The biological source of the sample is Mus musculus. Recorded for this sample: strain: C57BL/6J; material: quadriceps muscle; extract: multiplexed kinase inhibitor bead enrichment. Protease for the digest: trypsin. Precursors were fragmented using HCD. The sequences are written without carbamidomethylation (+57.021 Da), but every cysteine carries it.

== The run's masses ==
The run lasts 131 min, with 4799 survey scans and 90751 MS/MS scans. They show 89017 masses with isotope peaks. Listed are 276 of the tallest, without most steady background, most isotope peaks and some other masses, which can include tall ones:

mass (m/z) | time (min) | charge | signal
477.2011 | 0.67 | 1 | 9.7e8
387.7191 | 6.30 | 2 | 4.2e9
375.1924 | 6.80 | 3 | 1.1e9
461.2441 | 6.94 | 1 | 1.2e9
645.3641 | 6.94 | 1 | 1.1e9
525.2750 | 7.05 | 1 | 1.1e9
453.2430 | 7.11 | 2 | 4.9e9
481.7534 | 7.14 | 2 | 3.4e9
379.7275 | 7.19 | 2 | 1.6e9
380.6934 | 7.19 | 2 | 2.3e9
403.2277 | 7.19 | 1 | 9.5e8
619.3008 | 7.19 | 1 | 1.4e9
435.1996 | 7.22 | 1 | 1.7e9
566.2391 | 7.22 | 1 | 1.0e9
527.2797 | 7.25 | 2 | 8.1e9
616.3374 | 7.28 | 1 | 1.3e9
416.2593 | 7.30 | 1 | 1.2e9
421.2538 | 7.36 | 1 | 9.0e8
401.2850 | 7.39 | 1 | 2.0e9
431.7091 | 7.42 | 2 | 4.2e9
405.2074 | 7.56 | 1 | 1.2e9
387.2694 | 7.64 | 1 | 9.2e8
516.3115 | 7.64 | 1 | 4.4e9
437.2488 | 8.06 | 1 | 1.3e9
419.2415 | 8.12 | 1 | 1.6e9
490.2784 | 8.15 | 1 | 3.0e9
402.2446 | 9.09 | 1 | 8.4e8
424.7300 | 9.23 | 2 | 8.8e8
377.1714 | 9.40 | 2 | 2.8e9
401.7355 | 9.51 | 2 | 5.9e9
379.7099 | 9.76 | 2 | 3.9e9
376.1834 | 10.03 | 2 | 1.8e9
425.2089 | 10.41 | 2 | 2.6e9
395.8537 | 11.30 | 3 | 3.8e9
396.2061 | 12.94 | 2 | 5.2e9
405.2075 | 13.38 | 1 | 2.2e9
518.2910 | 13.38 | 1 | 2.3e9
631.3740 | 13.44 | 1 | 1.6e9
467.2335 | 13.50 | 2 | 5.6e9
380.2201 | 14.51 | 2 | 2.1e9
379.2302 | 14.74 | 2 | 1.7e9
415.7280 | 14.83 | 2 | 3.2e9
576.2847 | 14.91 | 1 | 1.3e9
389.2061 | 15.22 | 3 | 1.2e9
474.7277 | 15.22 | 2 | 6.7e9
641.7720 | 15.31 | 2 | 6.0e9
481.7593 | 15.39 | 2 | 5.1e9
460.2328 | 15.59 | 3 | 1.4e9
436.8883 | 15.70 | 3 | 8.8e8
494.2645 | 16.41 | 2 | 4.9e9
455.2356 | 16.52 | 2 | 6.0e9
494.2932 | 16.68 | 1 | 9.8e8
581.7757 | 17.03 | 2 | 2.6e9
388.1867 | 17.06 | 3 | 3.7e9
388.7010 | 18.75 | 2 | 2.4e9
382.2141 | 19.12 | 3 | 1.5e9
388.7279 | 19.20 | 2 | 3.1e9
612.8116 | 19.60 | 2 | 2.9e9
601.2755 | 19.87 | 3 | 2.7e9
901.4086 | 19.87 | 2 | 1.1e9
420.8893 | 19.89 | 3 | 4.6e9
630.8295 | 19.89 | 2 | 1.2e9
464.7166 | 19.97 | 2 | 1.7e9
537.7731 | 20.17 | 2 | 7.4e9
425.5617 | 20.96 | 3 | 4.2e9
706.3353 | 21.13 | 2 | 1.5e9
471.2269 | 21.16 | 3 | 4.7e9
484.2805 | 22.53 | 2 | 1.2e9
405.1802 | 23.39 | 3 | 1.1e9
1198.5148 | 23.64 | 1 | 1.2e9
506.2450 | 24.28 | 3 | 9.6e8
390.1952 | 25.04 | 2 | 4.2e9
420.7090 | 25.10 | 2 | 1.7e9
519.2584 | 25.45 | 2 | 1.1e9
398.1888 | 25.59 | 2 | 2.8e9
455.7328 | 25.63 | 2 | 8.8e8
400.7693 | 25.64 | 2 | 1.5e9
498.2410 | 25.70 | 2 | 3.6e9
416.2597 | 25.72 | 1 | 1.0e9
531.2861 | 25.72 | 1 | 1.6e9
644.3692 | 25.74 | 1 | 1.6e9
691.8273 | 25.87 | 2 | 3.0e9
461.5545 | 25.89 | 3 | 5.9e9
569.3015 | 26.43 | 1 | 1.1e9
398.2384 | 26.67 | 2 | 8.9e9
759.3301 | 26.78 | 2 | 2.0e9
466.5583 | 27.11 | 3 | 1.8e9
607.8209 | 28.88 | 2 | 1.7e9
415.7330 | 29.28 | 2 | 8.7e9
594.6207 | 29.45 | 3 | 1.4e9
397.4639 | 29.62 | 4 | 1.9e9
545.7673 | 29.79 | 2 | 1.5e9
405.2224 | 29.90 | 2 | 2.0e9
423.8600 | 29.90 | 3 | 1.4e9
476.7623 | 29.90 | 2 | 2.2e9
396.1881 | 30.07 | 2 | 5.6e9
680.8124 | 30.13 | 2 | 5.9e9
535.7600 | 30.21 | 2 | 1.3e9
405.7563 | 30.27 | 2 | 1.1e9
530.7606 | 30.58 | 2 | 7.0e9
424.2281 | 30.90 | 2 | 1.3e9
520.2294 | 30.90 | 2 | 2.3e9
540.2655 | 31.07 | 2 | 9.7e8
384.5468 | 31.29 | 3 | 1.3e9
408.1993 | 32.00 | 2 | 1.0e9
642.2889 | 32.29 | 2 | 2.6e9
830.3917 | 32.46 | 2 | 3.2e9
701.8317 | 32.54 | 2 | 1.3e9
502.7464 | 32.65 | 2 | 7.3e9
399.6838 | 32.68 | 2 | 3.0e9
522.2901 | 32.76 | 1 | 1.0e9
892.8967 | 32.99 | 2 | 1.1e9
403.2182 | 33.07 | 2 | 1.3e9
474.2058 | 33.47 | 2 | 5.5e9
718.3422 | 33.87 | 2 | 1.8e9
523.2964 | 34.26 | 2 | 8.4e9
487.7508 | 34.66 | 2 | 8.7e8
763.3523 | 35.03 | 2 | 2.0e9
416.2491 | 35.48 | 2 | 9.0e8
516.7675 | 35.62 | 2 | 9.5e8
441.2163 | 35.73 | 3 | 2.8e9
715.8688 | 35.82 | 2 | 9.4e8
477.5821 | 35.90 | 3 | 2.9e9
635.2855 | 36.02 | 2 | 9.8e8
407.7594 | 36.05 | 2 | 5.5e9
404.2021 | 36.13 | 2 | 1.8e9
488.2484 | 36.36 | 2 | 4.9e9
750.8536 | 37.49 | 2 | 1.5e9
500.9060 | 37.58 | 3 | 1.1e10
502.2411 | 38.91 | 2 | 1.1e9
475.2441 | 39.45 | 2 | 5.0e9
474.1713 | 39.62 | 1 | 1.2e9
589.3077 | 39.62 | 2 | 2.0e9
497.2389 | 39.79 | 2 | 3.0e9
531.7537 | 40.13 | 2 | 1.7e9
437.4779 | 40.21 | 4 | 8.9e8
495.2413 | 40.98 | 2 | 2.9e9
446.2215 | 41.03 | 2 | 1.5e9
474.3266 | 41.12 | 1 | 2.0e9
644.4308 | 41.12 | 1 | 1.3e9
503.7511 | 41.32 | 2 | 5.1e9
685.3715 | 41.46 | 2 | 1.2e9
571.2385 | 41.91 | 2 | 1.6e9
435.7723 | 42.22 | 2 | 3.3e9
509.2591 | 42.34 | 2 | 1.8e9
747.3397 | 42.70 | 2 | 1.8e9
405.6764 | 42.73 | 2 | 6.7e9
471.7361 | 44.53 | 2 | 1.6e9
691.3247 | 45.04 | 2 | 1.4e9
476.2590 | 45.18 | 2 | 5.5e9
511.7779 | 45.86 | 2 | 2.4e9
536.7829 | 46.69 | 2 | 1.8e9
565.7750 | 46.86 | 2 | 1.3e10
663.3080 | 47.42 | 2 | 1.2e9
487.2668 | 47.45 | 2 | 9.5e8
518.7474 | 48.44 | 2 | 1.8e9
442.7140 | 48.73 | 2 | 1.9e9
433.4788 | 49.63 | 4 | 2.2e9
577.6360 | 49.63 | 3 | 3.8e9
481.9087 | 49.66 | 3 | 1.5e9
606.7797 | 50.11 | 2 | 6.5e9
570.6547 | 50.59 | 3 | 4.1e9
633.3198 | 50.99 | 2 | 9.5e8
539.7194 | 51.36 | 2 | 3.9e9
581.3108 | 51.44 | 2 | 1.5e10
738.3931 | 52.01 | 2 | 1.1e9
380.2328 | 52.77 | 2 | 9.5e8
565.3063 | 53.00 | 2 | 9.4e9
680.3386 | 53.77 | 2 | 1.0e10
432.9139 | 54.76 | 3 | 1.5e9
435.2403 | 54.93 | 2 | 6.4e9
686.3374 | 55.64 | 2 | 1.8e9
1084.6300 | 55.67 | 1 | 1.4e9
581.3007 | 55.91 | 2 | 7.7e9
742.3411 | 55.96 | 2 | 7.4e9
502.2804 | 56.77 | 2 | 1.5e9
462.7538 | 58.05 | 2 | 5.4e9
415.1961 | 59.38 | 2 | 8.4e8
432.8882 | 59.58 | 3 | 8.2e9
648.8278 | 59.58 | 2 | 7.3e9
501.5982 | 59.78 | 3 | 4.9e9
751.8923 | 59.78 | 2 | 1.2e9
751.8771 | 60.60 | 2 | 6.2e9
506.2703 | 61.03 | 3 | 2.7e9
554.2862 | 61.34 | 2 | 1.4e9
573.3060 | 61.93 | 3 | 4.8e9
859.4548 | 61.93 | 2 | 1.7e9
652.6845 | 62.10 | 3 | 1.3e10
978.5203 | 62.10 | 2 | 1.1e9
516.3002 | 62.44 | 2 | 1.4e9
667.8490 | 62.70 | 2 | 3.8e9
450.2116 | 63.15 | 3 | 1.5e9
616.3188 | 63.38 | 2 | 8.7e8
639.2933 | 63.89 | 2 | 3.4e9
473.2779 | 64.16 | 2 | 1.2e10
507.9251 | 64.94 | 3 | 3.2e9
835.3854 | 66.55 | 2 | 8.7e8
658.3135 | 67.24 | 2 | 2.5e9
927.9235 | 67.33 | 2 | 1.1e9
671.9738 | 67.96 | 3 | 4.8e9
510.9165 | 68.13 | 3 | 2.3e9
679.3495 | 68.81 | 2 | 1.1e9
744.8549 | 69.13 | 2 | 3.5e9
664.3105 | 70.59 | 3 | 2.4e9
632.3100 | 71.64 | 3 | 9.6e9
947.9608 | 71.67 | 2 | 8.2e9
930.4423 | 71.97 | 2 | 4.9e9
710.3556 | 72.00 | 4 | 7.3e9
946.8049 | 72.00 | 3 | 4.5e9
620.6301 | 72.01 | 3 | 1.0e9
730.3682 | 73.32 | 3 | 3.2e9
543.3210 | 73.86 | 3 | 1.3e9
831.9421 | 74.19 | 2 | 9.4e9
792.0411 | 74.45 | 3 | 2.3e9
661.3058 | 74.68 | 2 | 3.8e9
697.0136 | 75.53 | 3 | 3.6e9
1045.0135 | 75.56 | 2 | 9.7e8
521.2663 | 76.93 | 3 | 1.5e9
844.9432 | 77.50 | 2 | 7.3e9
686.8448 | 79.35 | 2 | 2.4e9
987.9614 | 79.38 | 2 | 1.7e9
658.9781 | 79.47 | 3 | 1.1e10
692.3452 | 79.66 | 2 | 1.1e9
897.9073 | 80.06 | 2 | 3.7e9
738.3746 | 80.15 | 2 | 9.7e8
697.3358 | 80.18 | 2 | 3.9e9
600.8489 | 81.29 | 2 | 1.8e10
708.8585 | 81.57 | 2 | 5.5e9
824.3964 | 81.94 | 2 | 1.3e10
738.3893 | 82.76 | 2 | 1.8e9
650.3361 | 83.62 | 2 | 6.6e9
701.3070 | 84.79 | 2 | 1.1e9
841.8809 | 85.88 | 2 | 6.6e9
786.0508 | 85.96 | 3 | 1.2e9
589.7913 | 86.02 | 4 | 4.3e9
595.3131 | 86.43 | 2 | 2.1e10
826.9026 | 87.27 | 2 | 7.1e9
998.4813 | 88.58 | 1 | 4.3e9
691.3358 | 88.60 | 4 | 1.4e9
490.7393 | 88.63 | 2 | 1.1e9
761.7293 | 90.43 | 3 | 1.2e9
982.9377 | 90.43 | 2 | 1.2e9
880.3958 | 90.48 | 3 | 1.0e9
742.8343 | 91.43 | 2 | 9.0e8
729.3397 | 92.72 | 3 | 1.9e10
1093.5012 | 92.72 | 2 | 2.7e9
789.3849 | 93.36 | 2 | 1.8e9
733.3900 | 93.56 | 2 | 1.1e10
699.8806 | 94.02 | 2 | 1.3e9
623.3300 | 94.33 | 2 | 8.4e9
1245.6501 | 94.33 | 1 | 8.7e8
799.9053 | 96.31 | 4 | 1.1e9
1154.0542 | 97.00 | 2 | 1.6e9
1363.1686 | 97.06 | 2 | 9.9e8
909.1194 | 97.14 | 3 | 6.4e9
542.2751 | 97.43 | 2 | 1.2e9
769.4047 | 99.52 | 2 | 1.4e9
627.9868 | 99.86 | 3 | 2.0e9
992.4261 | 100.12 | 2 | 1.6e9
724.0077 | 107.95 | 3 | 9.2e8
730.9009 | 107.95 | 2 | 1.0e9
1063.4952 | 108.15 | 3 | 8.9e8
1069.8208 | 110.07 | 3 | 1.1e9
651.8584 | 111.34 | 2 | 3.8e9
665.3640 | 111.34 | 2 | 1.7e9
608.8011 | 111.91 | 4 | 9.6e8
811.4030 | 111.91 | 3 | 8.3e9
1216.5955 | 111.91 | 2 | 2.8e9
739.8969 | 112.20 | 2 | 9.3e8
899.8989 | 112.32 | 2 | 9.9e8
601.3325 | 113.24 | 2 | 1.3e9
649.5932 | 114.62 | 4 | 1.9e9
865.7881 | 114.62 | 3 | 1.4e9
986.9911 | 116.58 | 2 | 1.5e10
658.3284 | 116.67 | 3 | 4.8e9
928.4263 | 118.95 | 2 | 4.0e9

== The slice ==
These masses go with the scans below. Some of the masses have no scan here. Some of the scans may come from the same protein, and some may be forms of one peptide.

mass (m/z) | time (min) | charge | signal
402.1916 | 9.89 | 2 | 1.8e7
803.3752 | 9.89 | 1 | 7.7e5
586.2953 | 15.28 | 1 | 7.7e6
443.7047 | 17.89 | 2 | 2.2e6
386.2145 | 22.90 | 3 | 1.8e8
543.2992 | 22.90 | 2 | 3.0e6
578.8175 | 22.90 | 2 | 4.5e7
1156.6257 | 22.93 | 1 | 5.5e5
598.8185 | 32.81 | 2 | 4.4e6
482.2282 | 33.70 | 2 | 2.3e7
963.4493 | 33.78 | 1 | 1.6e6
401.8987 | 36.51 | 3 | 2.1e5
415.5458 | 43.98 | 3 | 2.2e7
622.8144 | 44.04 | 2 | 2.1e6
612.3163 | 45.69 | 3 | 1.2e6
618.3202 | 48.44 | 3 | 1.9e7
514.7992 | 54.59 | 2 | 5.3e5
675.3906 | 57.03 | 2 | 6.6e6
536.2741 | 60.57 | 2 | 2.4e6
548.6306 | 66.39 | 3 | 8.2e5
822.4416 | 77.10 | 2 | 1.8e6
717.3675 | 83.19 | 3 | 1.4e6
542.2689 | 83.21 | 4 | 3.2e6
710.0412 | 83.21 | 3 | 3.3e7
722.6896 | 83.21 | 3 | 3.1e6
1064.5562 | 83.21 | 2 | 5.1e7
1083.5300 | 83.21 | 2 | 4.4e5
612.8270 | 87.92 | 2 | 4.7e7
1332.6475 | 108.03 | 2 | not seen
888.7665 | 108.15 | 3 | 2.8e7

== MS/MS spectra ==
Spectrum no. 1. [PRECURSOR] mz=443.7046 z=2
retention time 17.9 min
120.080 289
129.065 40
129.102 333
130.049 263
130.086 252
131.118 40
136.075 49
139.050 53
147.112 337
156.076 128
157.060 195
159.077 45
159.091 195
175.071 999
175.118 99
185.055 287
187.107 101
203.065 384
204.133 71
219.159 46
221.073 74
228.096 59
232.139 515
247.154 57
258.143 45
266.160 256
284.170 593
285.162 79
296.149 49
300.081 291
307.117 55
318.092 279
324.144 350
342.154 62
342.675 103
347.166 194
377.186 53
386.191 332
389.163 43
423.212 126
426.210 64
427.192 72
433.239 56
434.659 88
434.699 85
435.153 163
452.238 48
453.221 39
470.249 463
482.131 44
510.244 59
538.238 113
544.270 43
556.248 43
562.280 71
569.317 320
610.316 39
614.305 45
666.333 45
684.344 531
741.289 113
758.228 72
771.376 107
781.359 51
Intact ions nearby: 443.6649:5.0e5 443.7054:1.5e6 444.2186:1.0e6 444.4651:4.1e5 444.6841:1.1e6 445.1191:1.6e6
Call: DSDVWHK - 0.99
From: Titin (Ttn, A2ASS6)
Labelled peaks: 129.102 [y1-H2O]; 130.086 [y1-NH3]; 147.112 [y1]; 159.091 [W immonium]; 175.071 [a2]; 185.055 [b2-H2O]; 203.065 [b2]; 266.160 [y2-H2O]; 284.170 [y2]; 285.162 [y4++]; 296.149 [WH-CO internal]; 300.081 [b3-H2O]; 318.092 [b3]; 324.144 [WH internal]; 342.675 [y5++]; 377.186 [y6-H2O++]; 386.191 [y6++]; 423.212 [VWH internal]; 434.699 [precursor-H2O++]; 452.238 [y3-H2O]; 453.221 [y3-NH3]; 470.249 [y3]; 538.238 [DVWH internal]; 569.317 [y4]; 666.333 [y5-H2O]; 684.344 [y5]; 771.376 [y6]

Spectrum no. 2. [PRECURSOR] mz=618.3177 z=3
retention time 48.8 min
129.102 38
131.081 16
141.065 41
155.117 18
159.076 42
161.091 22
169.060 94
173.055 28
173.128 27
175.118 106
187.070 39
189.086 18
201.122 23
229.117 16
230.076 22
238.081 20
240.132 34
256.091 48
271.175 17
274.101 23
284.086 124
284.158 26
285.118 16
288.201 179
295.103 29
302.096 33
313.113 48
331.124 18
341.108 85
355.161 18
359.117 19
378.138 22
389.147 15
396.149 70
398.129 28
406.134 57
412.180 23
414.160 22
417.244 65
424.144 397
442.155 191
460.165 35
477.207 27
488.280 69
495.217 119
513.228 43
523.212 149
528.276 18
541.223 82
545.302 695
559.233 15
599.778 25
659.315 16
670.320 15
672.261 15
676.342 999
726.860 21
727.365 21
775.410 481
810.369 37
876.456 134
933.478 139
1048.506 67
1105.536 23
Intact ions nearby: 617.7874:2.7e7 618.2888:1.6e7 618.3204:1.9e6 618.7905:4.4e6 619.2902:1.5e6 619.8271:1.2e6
Call: TSLVLNWTKPEHDGGAK - 0.90
From: Titin (Ttn, A2ASS6)
Labelled peaks: 129.102 [y1-H2O]; 161.091 [a2]; 189.086 [b2]; 201.122 [y2-NH3]; 284.158 [b3-H2O]; 670.320 [y12++]; 726.860 [y13++]; 727.365 [y13++ 13C]; 810.369 [y8]; 876.456 [y16++]

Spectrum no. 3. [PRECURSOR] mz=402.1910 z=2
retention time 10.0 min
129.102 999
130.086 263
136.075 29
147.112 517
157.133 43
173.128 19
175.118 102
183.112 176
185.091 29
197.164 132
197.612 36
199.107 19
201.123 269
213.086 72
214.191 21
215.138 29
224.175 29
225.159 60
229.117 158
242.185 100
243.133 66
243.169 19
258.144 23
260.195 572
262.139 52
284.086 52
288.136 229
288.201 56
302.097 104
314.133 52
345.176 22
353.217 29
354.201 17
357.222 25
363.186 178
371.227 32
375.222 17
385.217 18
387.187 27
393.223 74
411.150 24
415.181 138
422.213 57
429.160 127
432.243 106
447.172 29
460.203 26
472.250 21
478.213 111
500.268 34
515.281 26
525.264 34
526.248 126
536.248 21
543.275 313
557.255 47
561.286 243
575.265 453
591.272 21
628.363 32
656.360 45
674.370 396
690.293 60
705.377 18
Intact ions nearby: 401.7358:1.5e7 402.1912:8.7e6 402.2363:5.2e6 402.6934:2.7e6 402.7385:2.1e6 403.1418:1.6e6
Call: LDPDTDK - 0.99
From: Titin (Ttn, A2ASS6)
Labelled peaks: 129.102 [y1-H2O]; 130.086 [y1-NH3]; 147.112 [y1]; 201.123 [a2]; 229.117 [b2]; 262.139 [y2]; 288.136 [y5++]; 314.133 [PDT internal]; 345.176 [y3-H2O]; 363.186 [y3]; 429.160 [DPDT internal]; 460.203 [y4-H2O]; 478.213 [y4]; 557.255 [y5-H2O]; 575.265 [y5]; 690.293 [y6]
Probably mixed in: KLEGDLK [z=2] - 242.185 [b2]; 260.195 [y2]; 371.227 [b3]; 375.222 [y3]; 432.243 [y4]; 543.275 [b5]; 561.286 [y5]; 656.360 [b6]; 674.370 [y6]

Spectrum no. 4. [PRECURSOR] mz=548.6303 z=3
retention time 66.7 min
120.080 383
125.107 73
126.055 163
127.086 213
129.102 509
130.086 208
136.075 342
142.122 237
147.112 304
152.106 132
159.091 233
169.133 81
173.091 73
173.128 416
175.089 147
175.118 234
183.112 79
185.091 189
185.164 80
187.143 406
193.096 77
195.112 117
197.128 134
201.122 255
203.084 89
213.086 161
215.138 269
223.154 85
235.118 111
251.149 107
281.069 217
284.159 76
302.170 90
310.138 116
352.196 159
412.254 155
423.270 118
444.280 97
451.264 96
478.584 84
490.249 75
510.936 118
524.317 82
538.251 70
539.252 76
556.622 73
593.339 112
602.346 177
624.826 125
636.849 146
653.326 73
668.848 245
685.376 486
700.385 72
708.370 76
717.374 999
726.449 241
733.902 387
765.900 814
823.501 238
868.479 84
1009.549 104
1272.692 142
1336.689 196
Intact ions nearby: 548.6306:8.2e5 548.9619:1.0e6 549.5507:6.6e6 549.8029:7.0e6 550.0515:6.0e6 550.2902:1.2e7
Call: DPIDPPWPPGKPTVK - 0.99
From: Titin (Ttn, A2ASS6)
Labelled peaks: 129.102 [y1-H2O]; 130.086 [y1-NH3]; 147.112 [y1]; 159.091 [W immonium]; 185.091 [a2]; 213.086 [b2]; 412.254 [y8++]; 444.280 [y4]; 538.251 [b5]; 593.339 [y11-H2O++]; 602.346 [y11++]; 726.449 [y7]; 823.501 [y8]

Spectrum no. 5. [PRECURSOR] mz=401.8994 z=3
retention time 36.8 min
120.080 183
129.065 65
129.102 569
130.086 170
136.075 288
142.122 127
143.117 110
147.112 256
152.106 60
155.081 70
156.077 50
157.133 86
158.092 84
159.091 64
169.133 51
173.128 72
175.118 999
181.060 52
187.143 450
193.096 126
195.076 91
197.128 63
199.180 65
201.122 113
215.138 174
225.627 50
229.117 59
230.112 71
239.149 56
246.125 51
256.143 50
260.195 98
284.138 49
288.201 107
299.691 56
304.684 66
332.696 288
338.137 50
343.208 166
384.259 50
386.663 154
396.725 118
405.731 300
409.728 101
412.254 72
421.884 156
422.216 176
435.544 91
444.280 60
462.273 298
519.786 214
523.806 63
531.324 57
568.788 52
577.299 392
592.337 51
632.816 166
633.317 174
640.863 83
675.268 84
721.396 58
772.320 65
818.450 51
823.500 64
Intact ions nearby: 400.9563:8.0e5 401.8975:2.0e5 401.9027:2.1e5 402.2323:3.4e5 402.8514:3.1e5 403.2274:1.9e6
Call: PPWPPGKPTVK - 0.45
From: Titin (Ttn, A2ASS6), if the peptide is right
Labelled peaks: 129.102 [y1-H2O]; 130.086 [y1-NH3]; 147.112 [y1]; 159.091 [W immonium]; 412.254 [y8++]; 444.280 [y4]; 823.500 [y8]

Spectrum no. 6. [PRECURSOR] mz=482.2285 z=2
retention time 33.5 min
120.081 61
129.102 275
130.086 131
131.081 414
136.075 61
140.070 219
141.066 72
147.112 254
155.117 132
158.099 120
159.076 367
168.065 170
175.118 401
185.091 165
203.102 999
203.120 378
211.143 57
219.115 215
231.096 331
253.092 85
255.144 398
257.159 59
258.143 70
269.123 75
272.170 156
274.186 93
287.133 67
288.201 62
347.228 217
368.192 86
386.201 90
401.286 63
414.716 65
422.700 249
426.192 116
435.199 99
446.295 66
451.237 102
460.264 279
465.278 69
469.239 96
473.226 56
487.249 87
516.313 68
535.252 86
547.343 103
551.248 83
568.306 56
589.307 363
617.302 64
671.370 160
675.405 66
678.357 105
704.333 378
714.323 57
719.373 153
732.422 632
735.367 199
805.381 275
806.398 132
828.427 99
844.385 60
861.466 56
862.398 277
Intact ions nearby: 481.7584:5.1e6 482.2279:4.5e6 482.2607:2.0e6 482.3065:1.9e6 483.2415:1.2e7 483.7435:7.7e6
Call: TGTDEWVR - 0.99
From: Titin (Ttn, A2ASS6)
Labelled peaks: 131.081 [a2]; 141.066 [b2-H2O]; 159.076 [b2]; 175.118 [y1]; 257.159 [y2-NH3]; 274.186 [y2]; 422.700 [y7-H2O++]; 460.264 [y3]; 473.226 [precursor-H2O++]; 589.307 [y4]; 704.333 [y5]; 805.381 [y6]; 844.385 [y7-H2O]; 862.398 [y7]
Probably mixed in: TEGGATVTVK [z=2] - 147.112 [y1]; 231.096 [b2]; 347.228 [y3]; 446.295 [y4]; 547.343 [y5]; 675.405 [y7]; 732.422 [y8]; 861.466 [y9]

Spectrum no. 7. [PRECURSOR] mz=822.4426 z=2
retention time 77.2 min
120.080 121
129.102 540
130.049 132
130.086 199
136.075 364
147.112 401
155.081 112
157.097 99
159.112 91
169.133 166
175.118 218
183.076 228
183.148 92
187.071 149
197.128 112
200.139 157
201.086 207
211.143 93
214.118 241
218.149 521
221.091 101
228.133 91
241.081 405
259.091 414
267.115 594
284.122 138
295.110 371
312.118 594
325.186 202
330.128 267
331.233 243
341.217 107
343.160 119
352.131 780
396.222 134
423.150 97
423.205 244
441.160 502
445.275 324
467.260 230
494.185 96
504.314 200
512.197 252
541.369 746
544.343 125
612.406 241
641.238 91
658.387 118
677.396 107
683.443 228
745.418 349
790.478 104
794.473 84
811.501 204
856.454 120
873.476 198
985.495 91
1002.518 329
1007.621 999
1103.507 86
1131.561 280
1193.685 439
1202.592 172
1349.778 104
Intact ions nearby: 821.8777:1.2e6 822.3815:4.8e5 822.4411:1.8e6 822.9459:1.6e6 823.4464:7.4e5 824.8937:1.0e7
Call: MYGVGEPVQAAPIIAK - 0.99
From: Titin (Ttn, A2ASS6)
Labelled peaks: 129.102 [y1-H2O]; 130.086 [y1-NH3]; 136.075 [Y immonium]; 147.112 [y1]; 157.097 [GV internal]; 169.133 [PV-CO internal]; 183.148 [PI-CO internal]; 187.071 [GE internal]; 197.128 [PV internal]; 200.139 [y2-H2O]; 211.143 [PI internal]; 214.118 [GVG internal]; 218.149 [y2]; 221.091 [YG internal]; 228.133 [VQ internal]; 267.115 [a2]; 284.122 [GEP internal]; 295.110 [b2]; 325.186 [PVQ internal]; 331.233 [y3]; 343.160 [GVGE internal]; 352.131 [b3]; 396.222 [PVQA internal]; 467.260 [PVQAA internal]; 504.314 [y10++]; 541.369 [y5]; 612.406 [y6]; 683.443 [y7]; 794.473 [y8-NH3]; 811.501 [y8]; 1007.621 [y10]; 1103.507 [b11]; 1193.685 [y12]; 1349.778 [y14]

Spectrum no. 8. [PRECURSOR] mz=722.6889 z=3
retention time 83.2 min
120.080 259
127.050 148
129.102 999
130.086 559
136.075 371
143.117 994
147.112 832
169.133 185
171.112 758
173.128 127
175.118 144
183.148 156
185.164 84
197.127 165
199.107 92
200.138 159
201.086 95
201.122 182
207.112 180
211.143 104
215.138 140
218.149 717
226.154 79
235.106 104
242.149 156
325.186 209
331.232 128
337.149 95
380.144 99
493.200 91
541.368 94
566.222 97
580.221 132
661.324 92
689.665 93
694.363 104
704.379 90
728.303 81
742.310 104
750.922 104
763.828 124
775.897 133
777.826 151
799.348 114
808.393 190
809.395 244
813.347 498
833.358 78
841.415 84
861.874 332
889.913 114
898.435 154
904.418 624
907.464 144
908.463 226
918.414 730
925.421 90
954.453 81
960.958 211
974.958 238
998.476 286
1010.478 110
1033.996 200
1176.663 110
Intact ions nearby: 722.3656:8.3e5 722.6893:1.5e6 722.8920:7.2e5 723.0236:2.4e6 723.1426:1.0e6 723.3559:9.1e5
Against scan 7, this peptide measures about 522.17 Da heavier. Recurring here: scan 7's y1, y2, y3 and y5.
Call: VAAENMYGVGEPVQAAPIIAK and a calcium ion in place of two protons (+37.947 Da), position not fixed by the fragments - 0.90
From: Titin (Ttn, A2ASS6)
Labelled peaks: 129.102 [y1-H2O]; 130.086 [y1-NH3]; 136.075 [Y immonium]; 143.117 [a2]; 147.112 [y1]; 169.133 [PV-CO internal]; 171.112 [b2]; 183.148 [PI-CO internal]; 197.127 [PV internal]; 200.138 [y2-H2O]; 201.086 [AE internal]; 201.122 [y2-NH3]; 211.143 [PI internal]; 218.149 [y2]; 242.149 [b3]; 325.186 [PVQ internal]; 331.232 [y3]; 541.368 [y5]; 689.665 [y20+++]; 694.363 [y14++]; 775.897 [y15++]; 841.415 [y16++]; 898.435 [y17++]; 954.453 [y18-NH3++]; 998.476 [y19++]; 1033.996 [y20++]

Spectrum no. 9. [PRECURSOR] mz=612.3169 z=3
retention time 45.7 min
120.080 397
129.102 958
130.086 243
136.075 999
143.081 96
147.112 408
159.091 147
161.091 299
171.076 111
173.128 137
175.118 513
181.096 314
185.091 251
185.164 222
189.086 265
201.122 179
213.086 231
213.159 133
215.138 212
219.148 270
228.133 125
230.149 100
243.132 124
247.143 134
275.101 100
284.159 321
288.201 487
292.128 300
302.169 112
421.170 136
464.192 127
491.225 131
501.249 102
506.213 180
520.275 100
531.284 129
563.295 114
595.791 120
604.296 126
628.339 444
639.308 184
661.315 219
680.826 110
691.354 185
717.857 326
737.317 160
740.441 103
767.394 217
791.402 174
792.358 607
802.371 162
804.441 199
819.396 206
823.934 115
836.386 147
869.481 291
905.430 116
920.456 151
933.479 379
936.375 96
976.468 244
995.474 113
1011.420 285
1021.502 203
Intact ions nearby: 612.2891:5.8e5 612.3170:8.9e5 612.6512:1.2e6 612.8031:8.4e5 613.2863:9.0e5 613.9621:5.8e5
Compared with scan 2, the neutral mass is about 18.00 Da lighter. Recurring here: scan 2's b2. Moved by the same mass, divided by the ion's charge: that scan's y8 to 792.358, y12++ to 661.315, y13++ to 717.857.
Call: TSLVLNWTKPEHD(-h2o)GGAK - 0.65; or TSLVLNWTKPE(-h2o)HDGGAK - 0.15
From: Titin (Ttn, A2ASS6)
Labelled peaks (best match): 129.102 [y1-H2O]; 130.086 [y1-NH3]; 147.112 [y1]; 159.091 [W immonium]; 161.091 [a2]; 171.076 [b2-H2O]; 189.086 [b2]; 201.122 [y2-NH3]; 284.159 [b3-H2O]; 302.169 [b3]; 604.296 [y11++]; 661.315 [y12++]; 717.857 [y13++]; 767.394 [y14++]; 792.358 [y8]; 823.934 [y15++]; 920.456 [y9]; 1021.502 [y10]

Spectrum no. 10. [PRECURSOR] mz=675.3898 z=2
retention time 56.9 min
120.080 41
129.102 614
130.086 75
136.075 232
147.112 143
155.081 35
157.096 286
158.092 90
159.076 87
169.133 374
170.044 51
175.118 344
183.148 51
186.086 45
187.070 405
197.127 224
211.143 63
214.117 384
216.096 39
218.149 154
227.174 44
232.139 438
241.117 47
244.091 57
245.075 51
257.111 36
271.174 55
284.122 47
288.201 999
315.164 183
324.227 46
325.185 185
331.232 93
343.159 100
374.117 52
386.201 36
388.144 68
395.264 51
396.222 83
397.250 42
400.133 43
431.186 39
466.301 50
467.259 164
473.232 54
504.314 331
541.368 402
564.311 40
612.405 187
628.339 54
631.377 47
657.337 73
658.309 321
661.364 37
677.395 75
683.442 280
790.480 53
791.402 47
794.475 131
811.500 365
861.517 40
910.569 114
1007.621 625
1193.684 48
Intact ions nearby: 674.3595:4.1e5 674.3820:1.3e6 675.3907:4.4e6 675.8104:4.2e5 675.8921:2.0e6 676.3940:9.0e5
Compared with scan 7, the neutral mass is about 294.11 Da lighter. Recurring here: that scan's y3, y5, y6, y7, y8, y10, y10++ and y12.
Call: GVGEPVQAAPIIAK - 0.99
From: Titin (Ttn, A2ASS6)
Labelled peaks: 129.102 [a2]; 130.086 [y1-NH3]; 147.112 [y1]; 157.096 [b2]; 159.076 [GE-CO internal]; 169.133 [PV-CO internal]; 183.148 [PI-CO internal]; 187.070 [GE internal]; 197.127 [PV internal]; 211.143 [PI internal]; 214.117 [b3]; 218.149 [y2]; 227.174 [II internal]; 284.122 [GEP internal]; 315.164 [a4]; 324.227 [PII internal]; 325.185 [PVQ internal]; 331.232 [y3]; 343.159 [b4]; 395.264 [APII internal]; 396.222 [PVQA internal]; 467.259 [PVQAA internal]; 504.314 [y10++]; 541.368 [y5]; 564.311 [PVQAAP internal]; 612.405 [y6]; 683.442 [y7]; 791.402 [b9-H2O]; 794.475 [y8-NH3]; 811.500 [y8]; 910.569 [y9]; 1007.621 [y10]; 1193.684 [y12]

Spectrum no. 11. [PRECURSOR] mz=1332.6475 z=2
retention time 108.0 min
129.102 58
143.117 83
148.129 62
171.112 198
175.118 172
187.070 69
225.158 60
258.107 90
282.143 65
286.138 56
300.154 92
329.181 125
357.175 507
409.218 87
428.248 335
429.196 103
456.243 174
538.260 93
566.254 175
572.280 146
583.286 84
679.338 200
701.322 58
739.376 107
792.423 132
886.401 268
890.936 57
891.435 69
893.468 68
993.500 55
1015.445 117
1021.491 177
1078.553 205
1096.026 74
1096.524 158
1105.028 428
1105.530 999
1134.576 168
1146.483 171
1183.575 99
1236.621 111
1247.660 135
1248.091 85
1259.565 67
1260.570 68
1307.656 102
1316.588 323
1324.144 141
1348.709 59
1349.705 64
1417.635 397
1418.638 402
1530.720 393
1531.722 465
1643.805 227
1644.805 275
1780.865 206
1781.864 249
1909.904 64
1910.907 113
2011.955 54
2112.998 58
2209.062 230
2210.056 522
Call: VAEGVPTTEHLLTGLMEGQEYSFR - 0.99
From: Titin (Ttn, A2ASS6)
Labelled peaks: 143.117 [a2]; 171.112 [b2]; 175.118 [y1]; 187.070 [EG internal]; 258.107 [QE internal]; 282.143 [b3-H2O]; 286.138 [EGV internal]; 300.154 [b3]; 329.181 [a4]; 357.175 [b4]; 409.218 [y3]; 428.248 [a5]; 429.196 [PTTE internal]; 456.243 [b5]; 566.254 [PTTEH internal]; 572.280 [y4]; 679.338 [PTTEHL internal]; 701.322 [y5]; 886.401 [y7]; 890.936 [y15++]; 891.435 [y15++ 13C]; 993.500 [a10]; 1015.445 [y8]; 1021.491 [b10]; 1096.026 [y19-H2O++]; 1096.524 [y19-NH3++]; 1105.028 [y19++]; 1105.530 [y19++ 13C]; 1134.576 [b11]; 1146.483 [y9]; 1247.660 [b12]; 1259.565 [y10]; 1260.570 [y10 13C]; 1316.588 [y11]; 1324.144 [precursor-NH3++]; 1348.709 [b13]; 1349.705 [b13 13C]; 1417.635 [y12]; 1418.638 [y12 13C]; 1530.720 [y13]; 1531.722 [y13 13C]; 1643.805 [y14]; 1644.805 [y14 13C]; 1780.865 [y15]; 1781.864 [y15 13C]; 1909.904 [y16]; 1910.907 [y16 13C]; 2209.062 [y19]; 2210.056 [y19 13C]

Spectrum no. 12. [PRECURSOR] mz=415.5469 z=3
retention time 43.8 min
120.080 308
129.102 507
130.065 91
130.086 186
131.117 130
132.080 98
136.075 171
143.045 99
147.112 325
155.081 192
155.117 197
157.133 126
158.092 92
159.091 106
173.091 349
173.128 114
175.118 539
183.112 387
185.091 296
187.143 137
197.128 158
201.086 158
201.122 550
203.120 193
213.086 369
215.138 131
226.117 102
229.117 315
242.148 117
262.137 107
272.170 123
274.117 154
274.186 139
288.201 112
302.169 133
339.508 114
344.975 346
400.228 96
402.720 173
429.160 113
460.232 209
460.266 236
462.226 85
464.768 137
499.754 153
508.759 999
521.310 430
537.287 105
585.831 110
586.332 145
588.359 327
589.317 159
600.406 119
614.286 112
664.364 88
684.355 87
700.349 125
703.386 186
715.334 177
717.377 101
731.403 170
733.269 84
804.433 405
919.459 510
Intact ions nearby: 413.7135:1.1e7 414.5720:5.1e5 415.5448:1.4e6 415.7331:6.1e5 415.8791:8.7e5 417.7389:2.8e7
Relative to scan 3, this peptide measures about 441.25 Da heavier. Recurring here: that scan's b2. Moved by the same mass, divided by the ion's charge: scan 3's y1 to 588.359 (y4 here), y2 to 703.386 (y5 here), y3 to 804.433 (y6 here), y4 to 919.459 (y7 here), y5++ to 508.759 (y8++ here).
Call: LDPDTDKWVR - 0.99
From: Titin (Ttn, A2ASS6)
Labelled peaks: 158.092 [y1-NH3]; 159.091 [W immonium]; 175.118 [y1]; 201.122 [a2]; 229.117 [b2]; 274.186 [y2]; 339.508 [y8+++]; 402.720 [y6++]; 429.160 [DPDT internal]; 460.232 [y7++]; 460.266 [y3]; 499.754 [y8-H2O++]; 508.759 [y8++]; 588.359 [y4]; 703.386 [y5]; 804.433 [y6]; 919.459 [y7]

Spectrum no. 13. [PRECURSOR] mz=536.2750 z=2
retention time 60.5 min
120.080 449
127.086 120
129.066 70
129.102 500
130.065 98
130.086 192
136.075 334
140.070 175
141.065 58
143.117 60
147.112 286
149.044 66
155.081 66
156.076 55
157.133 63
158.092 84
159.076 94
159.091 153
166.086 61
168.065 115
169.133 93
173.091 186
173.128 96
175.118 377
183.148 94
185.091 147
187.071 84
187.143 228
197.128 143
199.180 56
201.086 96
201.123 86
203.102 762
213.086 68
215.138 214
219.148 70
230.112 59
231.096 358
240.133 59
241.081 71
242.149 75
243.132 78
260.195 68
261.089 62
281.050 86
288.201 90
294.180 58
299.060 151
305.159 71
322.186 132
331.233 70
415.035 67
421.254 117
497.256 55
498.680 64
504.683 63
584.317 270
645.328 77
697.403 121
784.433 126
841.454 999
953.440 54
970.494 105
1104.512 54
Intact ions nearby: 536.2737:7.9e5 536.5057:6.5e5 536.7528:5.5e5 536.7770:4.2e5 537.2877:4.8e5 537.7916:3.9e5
Call: TEGSLYVFR - 0.99
From: Titin (Ttn, A2ASS6)
Labelled peaks: 120.080 [F immonium]; 136.075 [Y immonium]; 158.092 [y1-NH3]; 159.076 [EG-CO internal]; 173.128 [SL-CO internal]; 175.118 [y1]; 187.071 [EG internal]; 201.123 [SL internal]; 203.102 [a2]; 213.086 [b2-H2O]; 231.096 [b2]; 305.159 [y2-NH3]; 322.186 [y2]; 421.254 [y3]; 584.317 [y4]; 697.403 [y5]; 784.433 [y6]; 841.454 [y7]; 970.494 [y8]

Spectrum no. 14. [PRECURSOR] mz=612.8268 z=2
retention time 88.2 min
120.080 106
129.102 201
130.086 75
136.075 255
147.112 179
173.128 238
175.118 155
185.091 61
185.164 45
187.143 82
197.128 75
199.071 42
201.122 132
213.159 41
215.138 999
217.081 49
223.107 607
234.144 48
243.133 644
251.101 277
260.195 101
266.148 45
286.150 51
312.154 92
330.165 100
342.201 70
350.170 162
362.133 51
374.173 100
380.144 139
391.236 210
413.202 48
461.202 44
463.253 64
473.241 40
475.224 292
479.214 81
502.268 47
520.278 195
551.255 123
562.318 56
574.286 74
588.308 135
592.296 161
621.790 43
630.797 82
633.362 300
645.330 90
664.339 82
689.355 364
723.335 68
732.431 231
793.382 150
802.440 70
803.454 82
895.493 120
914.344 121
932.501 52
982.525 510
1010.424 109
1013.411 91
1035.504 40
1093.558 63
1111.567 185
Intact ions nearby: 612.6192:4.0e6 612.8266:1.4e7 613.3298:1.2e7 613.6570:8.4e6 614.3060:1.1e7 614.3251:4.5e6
Call: IESYVIEMLK - 0.99
From: Titin (Ttn, A2ASS6)
Labelled peaks: 129.102 [y1-H2O]; 130.086 [y1-NH3]; 136.075 [Y immonium]; 147.112 [y1]; 185.164 [VI-CO internal]; 199.071 [ES-H2O internal]; 213.159 [VI internal]; 215.138 [a2]; 217.081 [ES internal]; 223.107 [SY-CO internal]; 243.133 [b2]; 251.101 [SY internal]; 260.195 [y2]; 312.154 [b3-H2O]; 330.165 [b3]; 342.201 [VIE internal]; 350.170 [SYV internal]; 362.133 [ESY-H2O internal]; 374.173 [IEM internal]; 380.144 [ESY internal]; 391.236 [y3]; 463.253 [SYVI internal]; 473.241 [VIEM internal]; 479.214 [ESYV internal]; 502.268 [y4-H2O]; 520.278 [y4]; 574.286 [b5-H2O]; 592.296 [b5]; 633.362 [y5]; 732.431 [y6]; 895.493 [y7]; 982.525 [y8]; 1093.558 [y9-H2O]; 1111.567 [y9]

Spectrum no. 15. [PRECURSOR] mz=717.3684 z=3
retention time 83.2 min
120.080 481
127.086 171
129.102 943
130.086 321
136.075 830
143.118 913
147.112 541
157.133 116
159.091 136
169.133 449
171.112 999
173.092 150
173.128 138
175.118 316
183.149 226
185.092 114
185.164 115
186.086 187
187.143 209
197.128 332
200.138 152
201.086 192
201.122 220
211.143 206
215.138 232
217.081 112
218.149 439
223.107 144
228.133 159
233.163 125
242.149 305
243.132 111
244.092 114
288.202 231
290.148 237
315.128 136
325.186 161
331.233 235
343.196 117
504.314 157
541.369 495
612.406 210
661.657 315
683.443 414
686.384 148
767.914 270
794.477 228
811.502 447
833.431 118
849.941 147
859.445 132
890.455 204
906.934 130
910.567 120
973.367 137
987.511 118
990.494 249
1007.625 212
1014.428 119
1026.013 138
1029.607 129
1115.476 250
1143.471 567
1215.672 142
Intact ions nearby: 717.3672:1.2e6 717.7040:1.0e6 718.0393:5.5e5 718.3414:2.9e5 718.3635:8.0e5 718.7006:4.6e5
Relative to scan 8, the neutral mass is about 15.96 Da lighter. Recurring here: scan 8's b2, b3, y1, y2, y3 and y5. Shifted by that mass, divided by the ion's charge: that scan's y14++ to 686.384, y15++ to 767.914, y16++ to 833.431, y17++ to 890.455, y19++ to 990.494.
Call: VAAENMYGVGEPVQAAPIIAK with a sodium ion in place of a proton (+21.982 Da); the site is not settled - 0.90
From: Titin (Ttn, A2ASS6)
Labelled peaks: 129.102 [y1-H2O]; 130.086 [y1-NH3]; 136.075 [Y immonium]; 143.118 [a2]; 147.112 [y1]; 169.133 [PV-CO internal]; 171.112 [b2]; 173.092 [AE-CO internal]; 183.149 [PI-CO internal]; 197.128 [PV internal]; 200.138 [y2-H2O]; 201.086 [AE internal]; 201.122 [y2-NH3]; 211.143 [PI internal]; 218.149 [y2]; 228.133 [VQ internal]; 242.149 [b3]; 244.092 [EN internal]; 315.128 [AEN internal]; 325.186 [PVQ internal]; 331.233 [y3]; 504.314 [y10++]; 541.369 [y5]; 612.406 [y6]; 683.443 [y7]; 686.384 [y14++]; 767.914 [y15++]; 794.477 [y8-NH3]; 811.502 [y8]; 833.431 [y16++]; 890.455 [y17++]; 910.567 [y9]; 990.494 [y19++]; 1007.625 [y10]; 1026.013 [y20++]; 1115.476 [a11]; 1143.471 [b11]; 1215.672 [y12]

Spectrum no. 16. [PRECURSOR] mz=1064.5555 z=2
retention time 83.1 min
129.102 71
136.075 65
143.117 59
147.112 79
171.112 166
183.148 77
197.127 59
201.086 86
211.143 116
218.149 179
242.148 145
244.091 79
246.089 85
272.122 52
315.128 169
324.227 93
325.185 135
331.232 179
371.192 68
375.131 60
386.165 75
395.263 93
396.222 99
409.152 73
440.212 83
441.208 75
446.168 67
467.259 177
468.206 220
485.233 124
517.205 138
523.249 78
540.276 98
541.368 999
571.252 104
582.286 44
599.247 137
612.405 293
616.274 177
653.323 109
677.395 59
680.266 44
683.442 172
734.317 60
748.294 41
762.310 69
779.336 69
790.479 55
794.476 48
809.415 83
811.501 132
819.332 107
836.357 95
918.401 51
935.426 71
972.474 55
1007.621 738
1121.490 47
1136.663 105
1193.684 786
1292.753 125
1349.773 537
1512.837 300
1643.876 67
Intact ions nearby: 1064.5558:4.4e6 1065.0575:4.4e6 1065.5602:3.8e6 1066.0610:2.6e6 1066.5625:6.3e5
Against scan 15, this peptide measures about 21.99 Da lighter. Recurring here: that scan's y1, y2, y3, y5, y6, y7, y8 and y10. Moved by the same mass: that scan's b11 to 1121.490, y12 to 1193.684.
Call: VAAENMYGVGEPVQAAPIIAK - 0.99
From: Titin (Ttn, A2ASS6)
Labelled peaks: 129.102 [y1-H2O]; 136.075 [Y immonium]; 143.117 [a2]; 147.112 [y1]; 171.112 [b2]; 183.148 [PI-CO internal]; 197.127 [PV internal]; 201.086 [AE internal]; 211.143 [PI internal]; 218.149 [y2]; 242.148 [b3]; 244.091 [EN internal]; 246.089 [NM internal]; 272.122 [AAE internal]; 315.128 [AEN internal]; 324.227 [PII internal]; 325.185 [PVQ internal]; 331.232 [y3]; 371.192 [b4]; 375.131 [ENM internal]; 386.165 [AAEN internal]; 395.263 [APII internal]; 396.222 [PVQA internal]; 409.152 [NMY internal]; 446.168 [AENM internal]; 467.259 [PVQAA internal]; 468.206 [b5-NH3]; 485.233 [b5]; 541.368 [y5]; 599.247 [b6-NH3]; 612.405 [y6]; 616.274 [b6]; 683.442 [y7]; 762.310 [b7-NH3]; 779.336 [b7]; 794.476 [y8-NH3]; 811.501 [y8]; 819.332 [b8-NH3]; 836.357 [b8]; 918.401 [b9-NH3]; 935.426 [b9]; 1007.621 [y10]; 1121.490 [b11]; 1136.663 [y11]; 1193.684 [y12]; 1292.753 [y13]; 1349.773 [y14]; 1512.837 [y15]; 1643.876 [y16]

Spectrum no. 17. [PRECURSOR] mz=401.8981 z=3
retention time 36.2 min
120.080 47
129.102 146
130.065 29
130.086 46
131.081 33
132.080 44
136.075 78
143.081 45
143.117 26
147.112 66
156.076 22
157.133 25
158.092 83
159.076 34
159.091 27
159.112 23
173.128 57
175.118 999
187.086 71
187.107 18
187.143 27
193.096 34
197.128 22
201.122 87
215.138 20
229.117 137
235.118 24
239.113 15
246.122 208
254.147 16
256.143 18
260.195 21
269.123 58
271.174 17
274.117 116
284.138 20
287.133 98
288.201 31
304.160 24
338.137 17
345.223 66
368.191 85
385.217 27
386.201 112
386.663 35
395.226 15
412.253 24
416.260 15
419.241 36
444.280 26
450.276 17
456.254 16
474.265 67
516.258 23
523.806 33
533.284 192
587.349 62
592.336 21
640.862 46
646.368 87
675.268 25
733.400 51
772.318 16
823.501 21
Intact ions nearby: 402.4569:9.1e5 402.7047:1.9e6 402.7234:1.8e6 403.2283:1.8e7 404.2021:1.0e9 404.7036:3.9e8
Call: unidentified

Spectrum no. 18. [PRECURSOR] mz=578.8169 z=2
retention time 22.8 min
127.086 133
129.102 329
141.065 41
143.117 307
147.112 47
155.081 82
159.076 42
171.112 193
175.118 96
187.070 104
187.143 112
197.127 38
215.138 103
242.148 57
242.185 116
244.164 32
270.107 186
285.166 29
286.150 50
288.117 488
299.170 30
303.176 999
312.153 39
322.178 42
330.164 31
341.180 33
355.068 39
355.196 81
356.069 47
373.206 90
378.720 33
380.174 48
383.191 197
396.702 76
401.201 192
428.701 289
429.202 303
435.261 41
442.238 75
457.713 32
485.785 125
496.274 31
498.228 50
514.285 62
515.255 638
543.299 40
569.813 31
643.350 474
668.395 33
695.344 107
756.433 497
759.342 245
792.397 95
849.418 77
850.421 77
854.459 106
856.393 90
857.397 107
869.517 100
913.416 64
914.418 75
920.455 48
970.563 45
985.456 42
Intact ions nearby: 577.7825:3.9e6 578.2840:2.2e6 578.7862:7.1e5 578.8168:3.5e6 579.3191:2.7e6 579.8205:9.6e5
Call: ADTLLKPDQR - 0.99
From: Titin (Ttn, A2ASS6)
Labelled peaks: 159.076 [a2]; 175.118 [y1]; 187.070 [b2]; 187.143 [TL-CO internal]; 197.127 [TL-H2O internal]; 215.138 [TL internal]; 242.185 [LK internal]; 270.107 [b3-H2O]; 285.166 [y2-H2O]; 286.150 [y2-NH3]; 288.117 [b3]; 303.176 [y2]; 312.153 [DTL-H2O internal]; 322.178 [y5++]; 330.164 [DTL internal]; 341.180 [KPD internal]; 373.206 [a4]; 378.720 [y6++]; 383.191 [b4-H2O]; 401.201 [b4]; 435.261 [y7++]; 485.785 [y8++]; 496.274 [b5-H2O]; 498.228 [y4-NH3]; 514.285 [b5]; 515.255 [y4]; 543.299 [y9++]; 569.813 [precursor-H2O++]; 643.350 [y5]; 756.433 [y6]; 854.459 [b8]; 869.517 [y7]; 970.563 [y8]

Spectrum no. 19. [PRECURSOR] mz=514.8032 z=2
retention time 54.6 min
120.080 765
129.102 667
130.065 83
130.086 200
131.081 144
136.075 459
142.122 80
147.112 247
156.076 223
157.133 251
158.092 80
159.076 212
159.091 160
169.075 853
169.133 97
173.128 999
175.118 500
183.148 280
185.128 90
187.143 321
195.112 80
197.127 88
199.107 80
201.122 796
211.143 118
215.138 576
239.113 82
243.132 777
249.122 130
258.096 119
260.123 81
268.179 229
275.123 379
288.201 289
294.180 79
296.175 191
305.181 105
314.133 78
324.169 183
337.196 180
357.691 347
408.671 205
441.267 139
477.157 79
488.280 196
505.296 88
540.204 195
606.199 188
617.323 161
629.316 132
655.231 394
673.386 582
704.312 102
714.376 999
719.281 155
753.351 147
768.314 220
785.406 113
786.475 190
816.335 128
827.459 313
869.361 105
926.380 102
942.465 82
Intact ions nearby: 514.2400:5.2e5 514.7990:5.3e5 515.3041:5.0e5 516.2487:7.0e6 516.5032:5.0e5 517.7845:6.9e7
Call: IELPATVTGK - 0.99
From: Titin (Ttn, A2ASS6)
Labelled peaks: 129.102 [y1-H2O]; 130.086 [y1-NH3]; 147.112 [y1]; 215.138 [a2]; 243.132 [b2]; 305.181 [y3]; 337.196 [y7++]; 505.296 [y5]; 673.386 [y7]; 786.475 [y8]

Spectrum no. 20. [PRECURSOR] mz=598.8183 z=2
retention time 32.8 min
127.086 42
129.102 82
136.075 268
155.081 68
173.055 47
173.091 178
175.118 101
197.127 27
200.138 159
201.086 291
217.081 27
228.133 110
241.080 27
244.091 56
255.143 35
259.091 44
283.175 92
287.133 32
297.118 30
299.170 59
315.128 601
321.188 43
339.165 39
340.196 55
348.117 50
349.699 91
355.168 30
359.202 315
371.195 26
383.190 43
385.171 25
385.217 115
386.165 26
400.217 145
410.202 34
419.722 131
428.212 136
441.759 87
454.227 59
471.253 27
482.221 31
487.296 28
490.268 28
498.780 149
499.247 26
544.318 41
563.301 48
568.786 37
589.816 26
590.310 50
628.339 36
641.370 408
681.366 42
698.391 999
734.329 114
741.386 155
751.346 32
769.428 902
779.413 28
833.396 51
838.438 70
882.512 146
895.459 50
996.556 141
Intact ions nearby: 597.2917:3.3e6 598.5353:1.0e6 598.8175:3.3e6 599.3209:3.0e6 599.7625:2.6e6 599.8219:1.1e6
Call: AENLAGPGKPSR - 0.99
From: Titin (Ttn, A2ASS6)
Labelled peaks: 127.086 [GP-CO internal]; 155.081 [GP internal]; 173.091 [a2]; 175.118 [y1]; 200.138 [NL-CO internal]; 201.086 [b2]; 228.133 [NL internal]; 244.091 [EN internal]; 283.175 [PGK internal]; 287.133 [a3]; 297.118 [b3-H2O]; 299.170 [NLA internal]; 315.128 [b3]; 321.188 [y6++]; 340.196 [GPGK internal]; 349.699 [y7++]; 359.202 [y3]; 385.217 [y8++]; 400.217 [a4]; 410.202 [b4-H2O]; 419.722 [b9++]; 428.212 [b4]; 441.759 [y9++]; 471.253 [a5]; 482.221 [b5-NH3]; 487.296 [y4]; 490.268 [y10-NH3++]; 498.780 [y10++]; 499.247 [b5]; 544.318 [y5]; 563.301 [y11++]; 589.816 [precursor-H2O++]; 590.310 [precursor-NH3++]; 641.370 [y6]; 681.366 [y7-NH3]; 698.391 [y7]; 769.428 [y8]; 838.438 [b9]; 882.512 [y9]; 996.556 [y10]

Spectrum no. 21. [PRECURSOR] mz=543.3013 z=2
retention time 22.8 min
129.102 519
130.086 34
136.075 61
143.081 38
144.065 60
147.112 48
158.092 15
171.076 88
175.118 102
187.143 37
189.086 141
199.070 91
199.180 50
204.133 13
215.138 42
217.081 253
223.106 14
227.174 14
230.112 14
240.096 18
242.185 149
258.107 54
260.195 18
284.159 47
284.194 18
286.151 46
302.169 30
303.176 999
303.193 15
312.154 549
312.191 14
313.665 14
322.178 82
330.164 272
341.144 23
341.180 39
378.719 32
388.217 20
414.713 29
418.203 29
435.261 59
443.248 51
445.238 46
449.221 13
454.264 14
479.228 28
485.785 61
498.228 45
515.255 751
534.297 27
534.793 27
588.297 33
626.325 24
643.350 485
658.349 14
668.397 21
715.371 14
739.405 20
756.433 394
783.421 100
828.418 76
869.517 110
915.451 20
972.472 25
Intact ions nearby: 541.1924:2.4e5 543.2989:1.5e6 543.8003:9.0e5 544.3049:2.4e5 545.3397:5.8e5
Relative to scan 18, the neutral mass is about 71.03 Da lighter. The two peak together, so the shorter may have broken off the longer in the ion source. Recurring here: scan 18's y4, y5, y5++, y6, y6++, y7, y7++ and y8++. Shifted by that mass: scan 18's b3 to 217.081 (b2 here), b4 to 330.164 (b3 here), b5 to 443.248 (b4 here), b8 to 783.421 (b7 here).
Call: DTLLKPDQR - 0.99
From: Titin (Ttn, A2ASS6)
Labelled peaks: 158.092 [y1-NH3]; 175.118 [y1]; 187.143 [TL-CO internal]; 189.086 [a2]; 199.070 [b2-H2O]; 199.180 [LL-CO internal]; 215.138 [TL internal]; 217.081 [b2]; 227.174 [LL internal]; 242.185 [LK internal]; 286.151 [y2-NH3]; 302.169 [a3]; 303.176 [y2]; 312.154 [b3-H2O]; 313.665 [y5-NH3++]; 322.178 [y5++]; 330.164 [b3]; 341.144 [PDQ internal]; 341.180 [KPD internal]; 378.719 [y6++]; 418.203 [y3]; 435.261 [y7++]; 443.248 [b4]; 454.264 [LKPD internal]; 485.785 [y8++]; 498.228 [y4-NH3]; 515.255 [y4]; 534.297 [precursor-H2O++]; 534.793 [precursor-H2O++ 13C]; 626.325 [y5-NH3]; 643.350 [y5]; 668.397 [b6]; 739.405 [y6-NH3]; 756.433 [y6]; 783.421 [b7]; 869.517 [y7]

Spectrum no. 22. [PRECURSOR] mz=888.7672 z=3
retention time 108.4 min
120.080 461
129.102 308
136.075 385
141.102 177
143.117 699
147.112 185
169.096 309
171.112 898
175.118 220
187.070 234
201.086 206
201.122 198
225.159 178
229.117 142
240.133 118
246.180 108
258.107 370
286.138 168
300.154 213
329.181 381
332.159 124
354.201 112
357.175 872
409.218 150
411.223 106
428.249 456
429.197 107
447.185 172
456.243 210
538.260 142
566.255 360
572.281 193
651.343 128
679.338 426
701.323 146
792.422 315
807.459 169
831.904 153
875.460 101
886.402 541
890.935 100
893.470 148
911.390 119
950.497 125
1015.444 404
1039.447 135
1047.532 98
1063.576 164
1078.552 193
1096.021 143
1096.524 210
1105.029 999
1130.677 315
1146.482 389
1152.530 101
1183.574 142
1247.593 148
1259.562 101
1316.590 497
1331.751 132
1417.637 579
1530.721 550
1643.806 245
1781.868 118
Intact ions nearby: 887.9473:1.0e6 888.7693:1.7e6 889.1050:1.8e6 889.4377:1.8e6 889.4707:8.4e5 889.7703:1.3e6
The same neutral mass as scan 11, at another charge and at about the same time. Shared peaks include that scan's y9, y10, y11, y12, y13, y14, y15++ and y19++.
Call: VAEGVPTTEHLLTGLMEGQEYSFR - 0.99
From: Titin (Ttn, A2ASS6)
Labelled peaks: 120.080 [F immonium]; 136.075 [Y immonium]; 143.117 [a2]; 171.112 [b2]; 175.118 [y1]; 187.070 [EG internal]; 201.086 [AE internal]; 258.107 [QE internal]; 286.138 [EGV internal]; 300.154 [b3]; 329.181 [a4]; 357.175 [b4]; 409.218 [y3]; 428.249 [a5]; 429.197 [PTTE internal]; 456.243 [b5]; 566.255 [PTTEH internal]; 572.281 [y4]; 679.338 [PTTEHL internal]; 701.323 [y5]; 886.402 [y7]; 890.935 [y15++]; 1015.444 [y8]; 1096.021 [y19-H2O++]; 1096.524 [y19-NH3++]; 1105.029 [y19++]; 1146.482 [y9]; 1247.593 [y22++]; 1259.562 [y10]; 1316.590 [y11]; 1417.637 [y12]; 1530.721 [y13]; 1643.806 [y14]

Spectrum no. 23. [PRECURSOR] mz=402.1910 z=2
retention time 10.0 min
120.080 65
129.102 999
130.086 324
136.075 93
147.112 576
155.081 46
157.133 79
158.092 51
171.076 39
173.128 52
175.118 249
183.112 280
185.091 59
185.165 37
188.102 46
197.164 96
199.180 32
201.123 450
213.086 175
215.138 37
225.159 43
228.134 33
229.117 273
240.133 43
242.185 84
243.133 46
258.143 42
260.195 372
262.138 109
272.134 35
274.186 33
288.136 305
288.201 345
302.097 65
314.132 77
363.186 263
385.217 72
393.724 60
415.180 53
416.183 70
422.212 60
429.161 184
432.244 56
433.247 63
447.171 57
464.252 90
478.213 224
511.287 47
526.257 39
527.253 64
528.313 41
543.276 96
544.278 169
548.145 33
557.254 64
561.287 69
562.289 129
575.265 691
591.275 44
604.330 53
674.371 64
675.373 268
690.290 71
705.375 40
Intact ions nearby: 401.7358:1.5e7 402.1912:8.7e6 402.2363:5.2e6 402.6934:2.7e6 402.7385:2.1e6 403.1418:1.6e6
The same precursor as scan 3 and at about the same time. The peaks in common include scan 3's b2, y1, y2, y3, y4, y5, y5++ and y6.
Call: LDPDTDK - 0.99
From: Titin (Ttn, A2ASS6)
Labelled peaks: 129.102 [y1-H2O]; 130.086 [y1-NH3]; 147.112 [y1]; 201.123 [a2]; 229.117 [b2]; 262.138 [y2]; 288.136 [y5++]; 314.132 [PDT internal]; 363.186 [y3]; 429.161 [DPDT internal]; 478.213 [y4]; 557.254 [y5-H2O]; 575.265 [y5]; 690.290 [y6]
Probably mixed in: KLEGDLK [z=2] - 242.185 [b2]; 260.195 [y2]; 432.244 [y4]; 543.276 [b5]; 561.287 [y5]; 674.371 [y6]

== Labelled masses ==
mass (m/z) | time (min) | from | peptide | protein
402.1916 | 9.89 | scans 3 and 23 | LDPDTDK | Ttn
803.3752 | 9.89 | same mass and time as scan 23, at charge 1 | LDPDTDK | Ttn
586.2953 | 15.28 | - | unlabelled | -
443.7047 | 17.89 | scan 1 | DSDVWHK | Ttn
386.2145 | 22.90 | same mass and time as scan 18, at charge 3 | ADTLLKPDQR | Ttn
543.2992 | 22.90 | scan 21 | DTLLKPDQR | Ttn
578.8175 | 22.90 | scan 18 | ADTLLKPDQR | Ttn
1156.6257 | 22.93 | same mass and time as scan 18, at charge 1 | ADTLLKPDQR | Ttn
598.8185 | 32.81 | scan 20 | AENLAGPGKPSR | Ttn
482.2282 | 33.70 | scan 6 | TGTDEWVR | Ttn
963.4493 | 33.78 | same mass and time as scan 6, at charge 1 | TGTDEWVR | Ttn
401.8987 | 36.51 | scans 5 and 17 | PPWPPGKPTVK (only a guess) | Ttn, if the peptide is right
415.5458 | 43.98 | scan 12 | LDPDTDKWVR | Ttn
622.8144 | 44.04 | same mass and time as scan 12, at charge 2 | LDPDTDKWVR | Ttn
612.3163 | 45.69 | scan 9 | TSLVLNWTKPEHD(-h2o)GGAK (site uncertain) | Ttn
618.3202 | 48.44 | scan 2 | TSLVLNWTKPEHDGGAK | Ttn
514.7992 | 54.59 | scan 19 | IELPATVTGK | Ttn
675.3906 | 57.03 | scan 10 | GVGEPVQAAPIIAK | Ttn
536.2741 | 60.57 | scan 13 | TEGSLYVFR | Ttn
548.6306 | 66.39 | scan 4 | DPIDPPWPPGKPTVK | Ttn
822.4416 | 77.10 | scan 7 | MYGVGEPVQAAPIIAK | Ttn
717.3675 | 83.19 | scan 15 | VAAENMYGVGEPVQAAPIIAK plus a sodium ion in place of a proton (+21.982 Da), site not determined | Ttn
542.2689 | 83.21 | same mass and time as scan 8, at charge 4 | VAAENMYGVGEPVQAAPIIAK with a calcium ion in place of two protons (+37.947 Da); the site is not settled | Ttn
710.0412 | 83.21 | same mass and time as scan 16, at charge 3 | VAAENMYGVGEPVQAAPIIAK | Ttn
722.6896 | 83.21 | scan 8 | VAAENMYGVGEPVQAAPIIAK with a calcium ion in place of two protons (+37.947 Da); the site is not settled | Ttn
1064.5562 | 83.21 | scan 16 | VAAENMYGVGEPVQAAPIIAK | Ttn
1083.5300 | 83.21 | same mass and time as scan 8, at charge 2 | VAAENMYGVGEPVQAAPIIAK and a calcium ion in place of two protons (+37.947 Da), position not fixed by the fragments | Ttn
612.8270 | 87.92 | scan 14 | IESYVIEMLK | Ttn
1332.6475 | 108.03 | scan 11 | VAEGVPTTEHLLTGLMEGQEYSFR | Ttn
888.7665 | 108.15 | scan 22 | VAEGVPTTEHLLTGLMEGQEYSFR | Ttn

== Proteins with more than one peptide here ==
- Scans 1, 2, 3, 4, 6, 7, 8, 9, 10, 11, 12, 13, 14, 15, 16, 18, 19, 20, 21, 22 and 23: 16 peptides of Titin (Ttn, A2ASS6). These scans cover residues 15497-15506, 15516-15525, 15615-15621, 15646-15666, 15711-15720, 15748-15759, 15768-15782, 15787-15845 and 15937-15945 of its 35213 residues. Scan 5 may belong here too.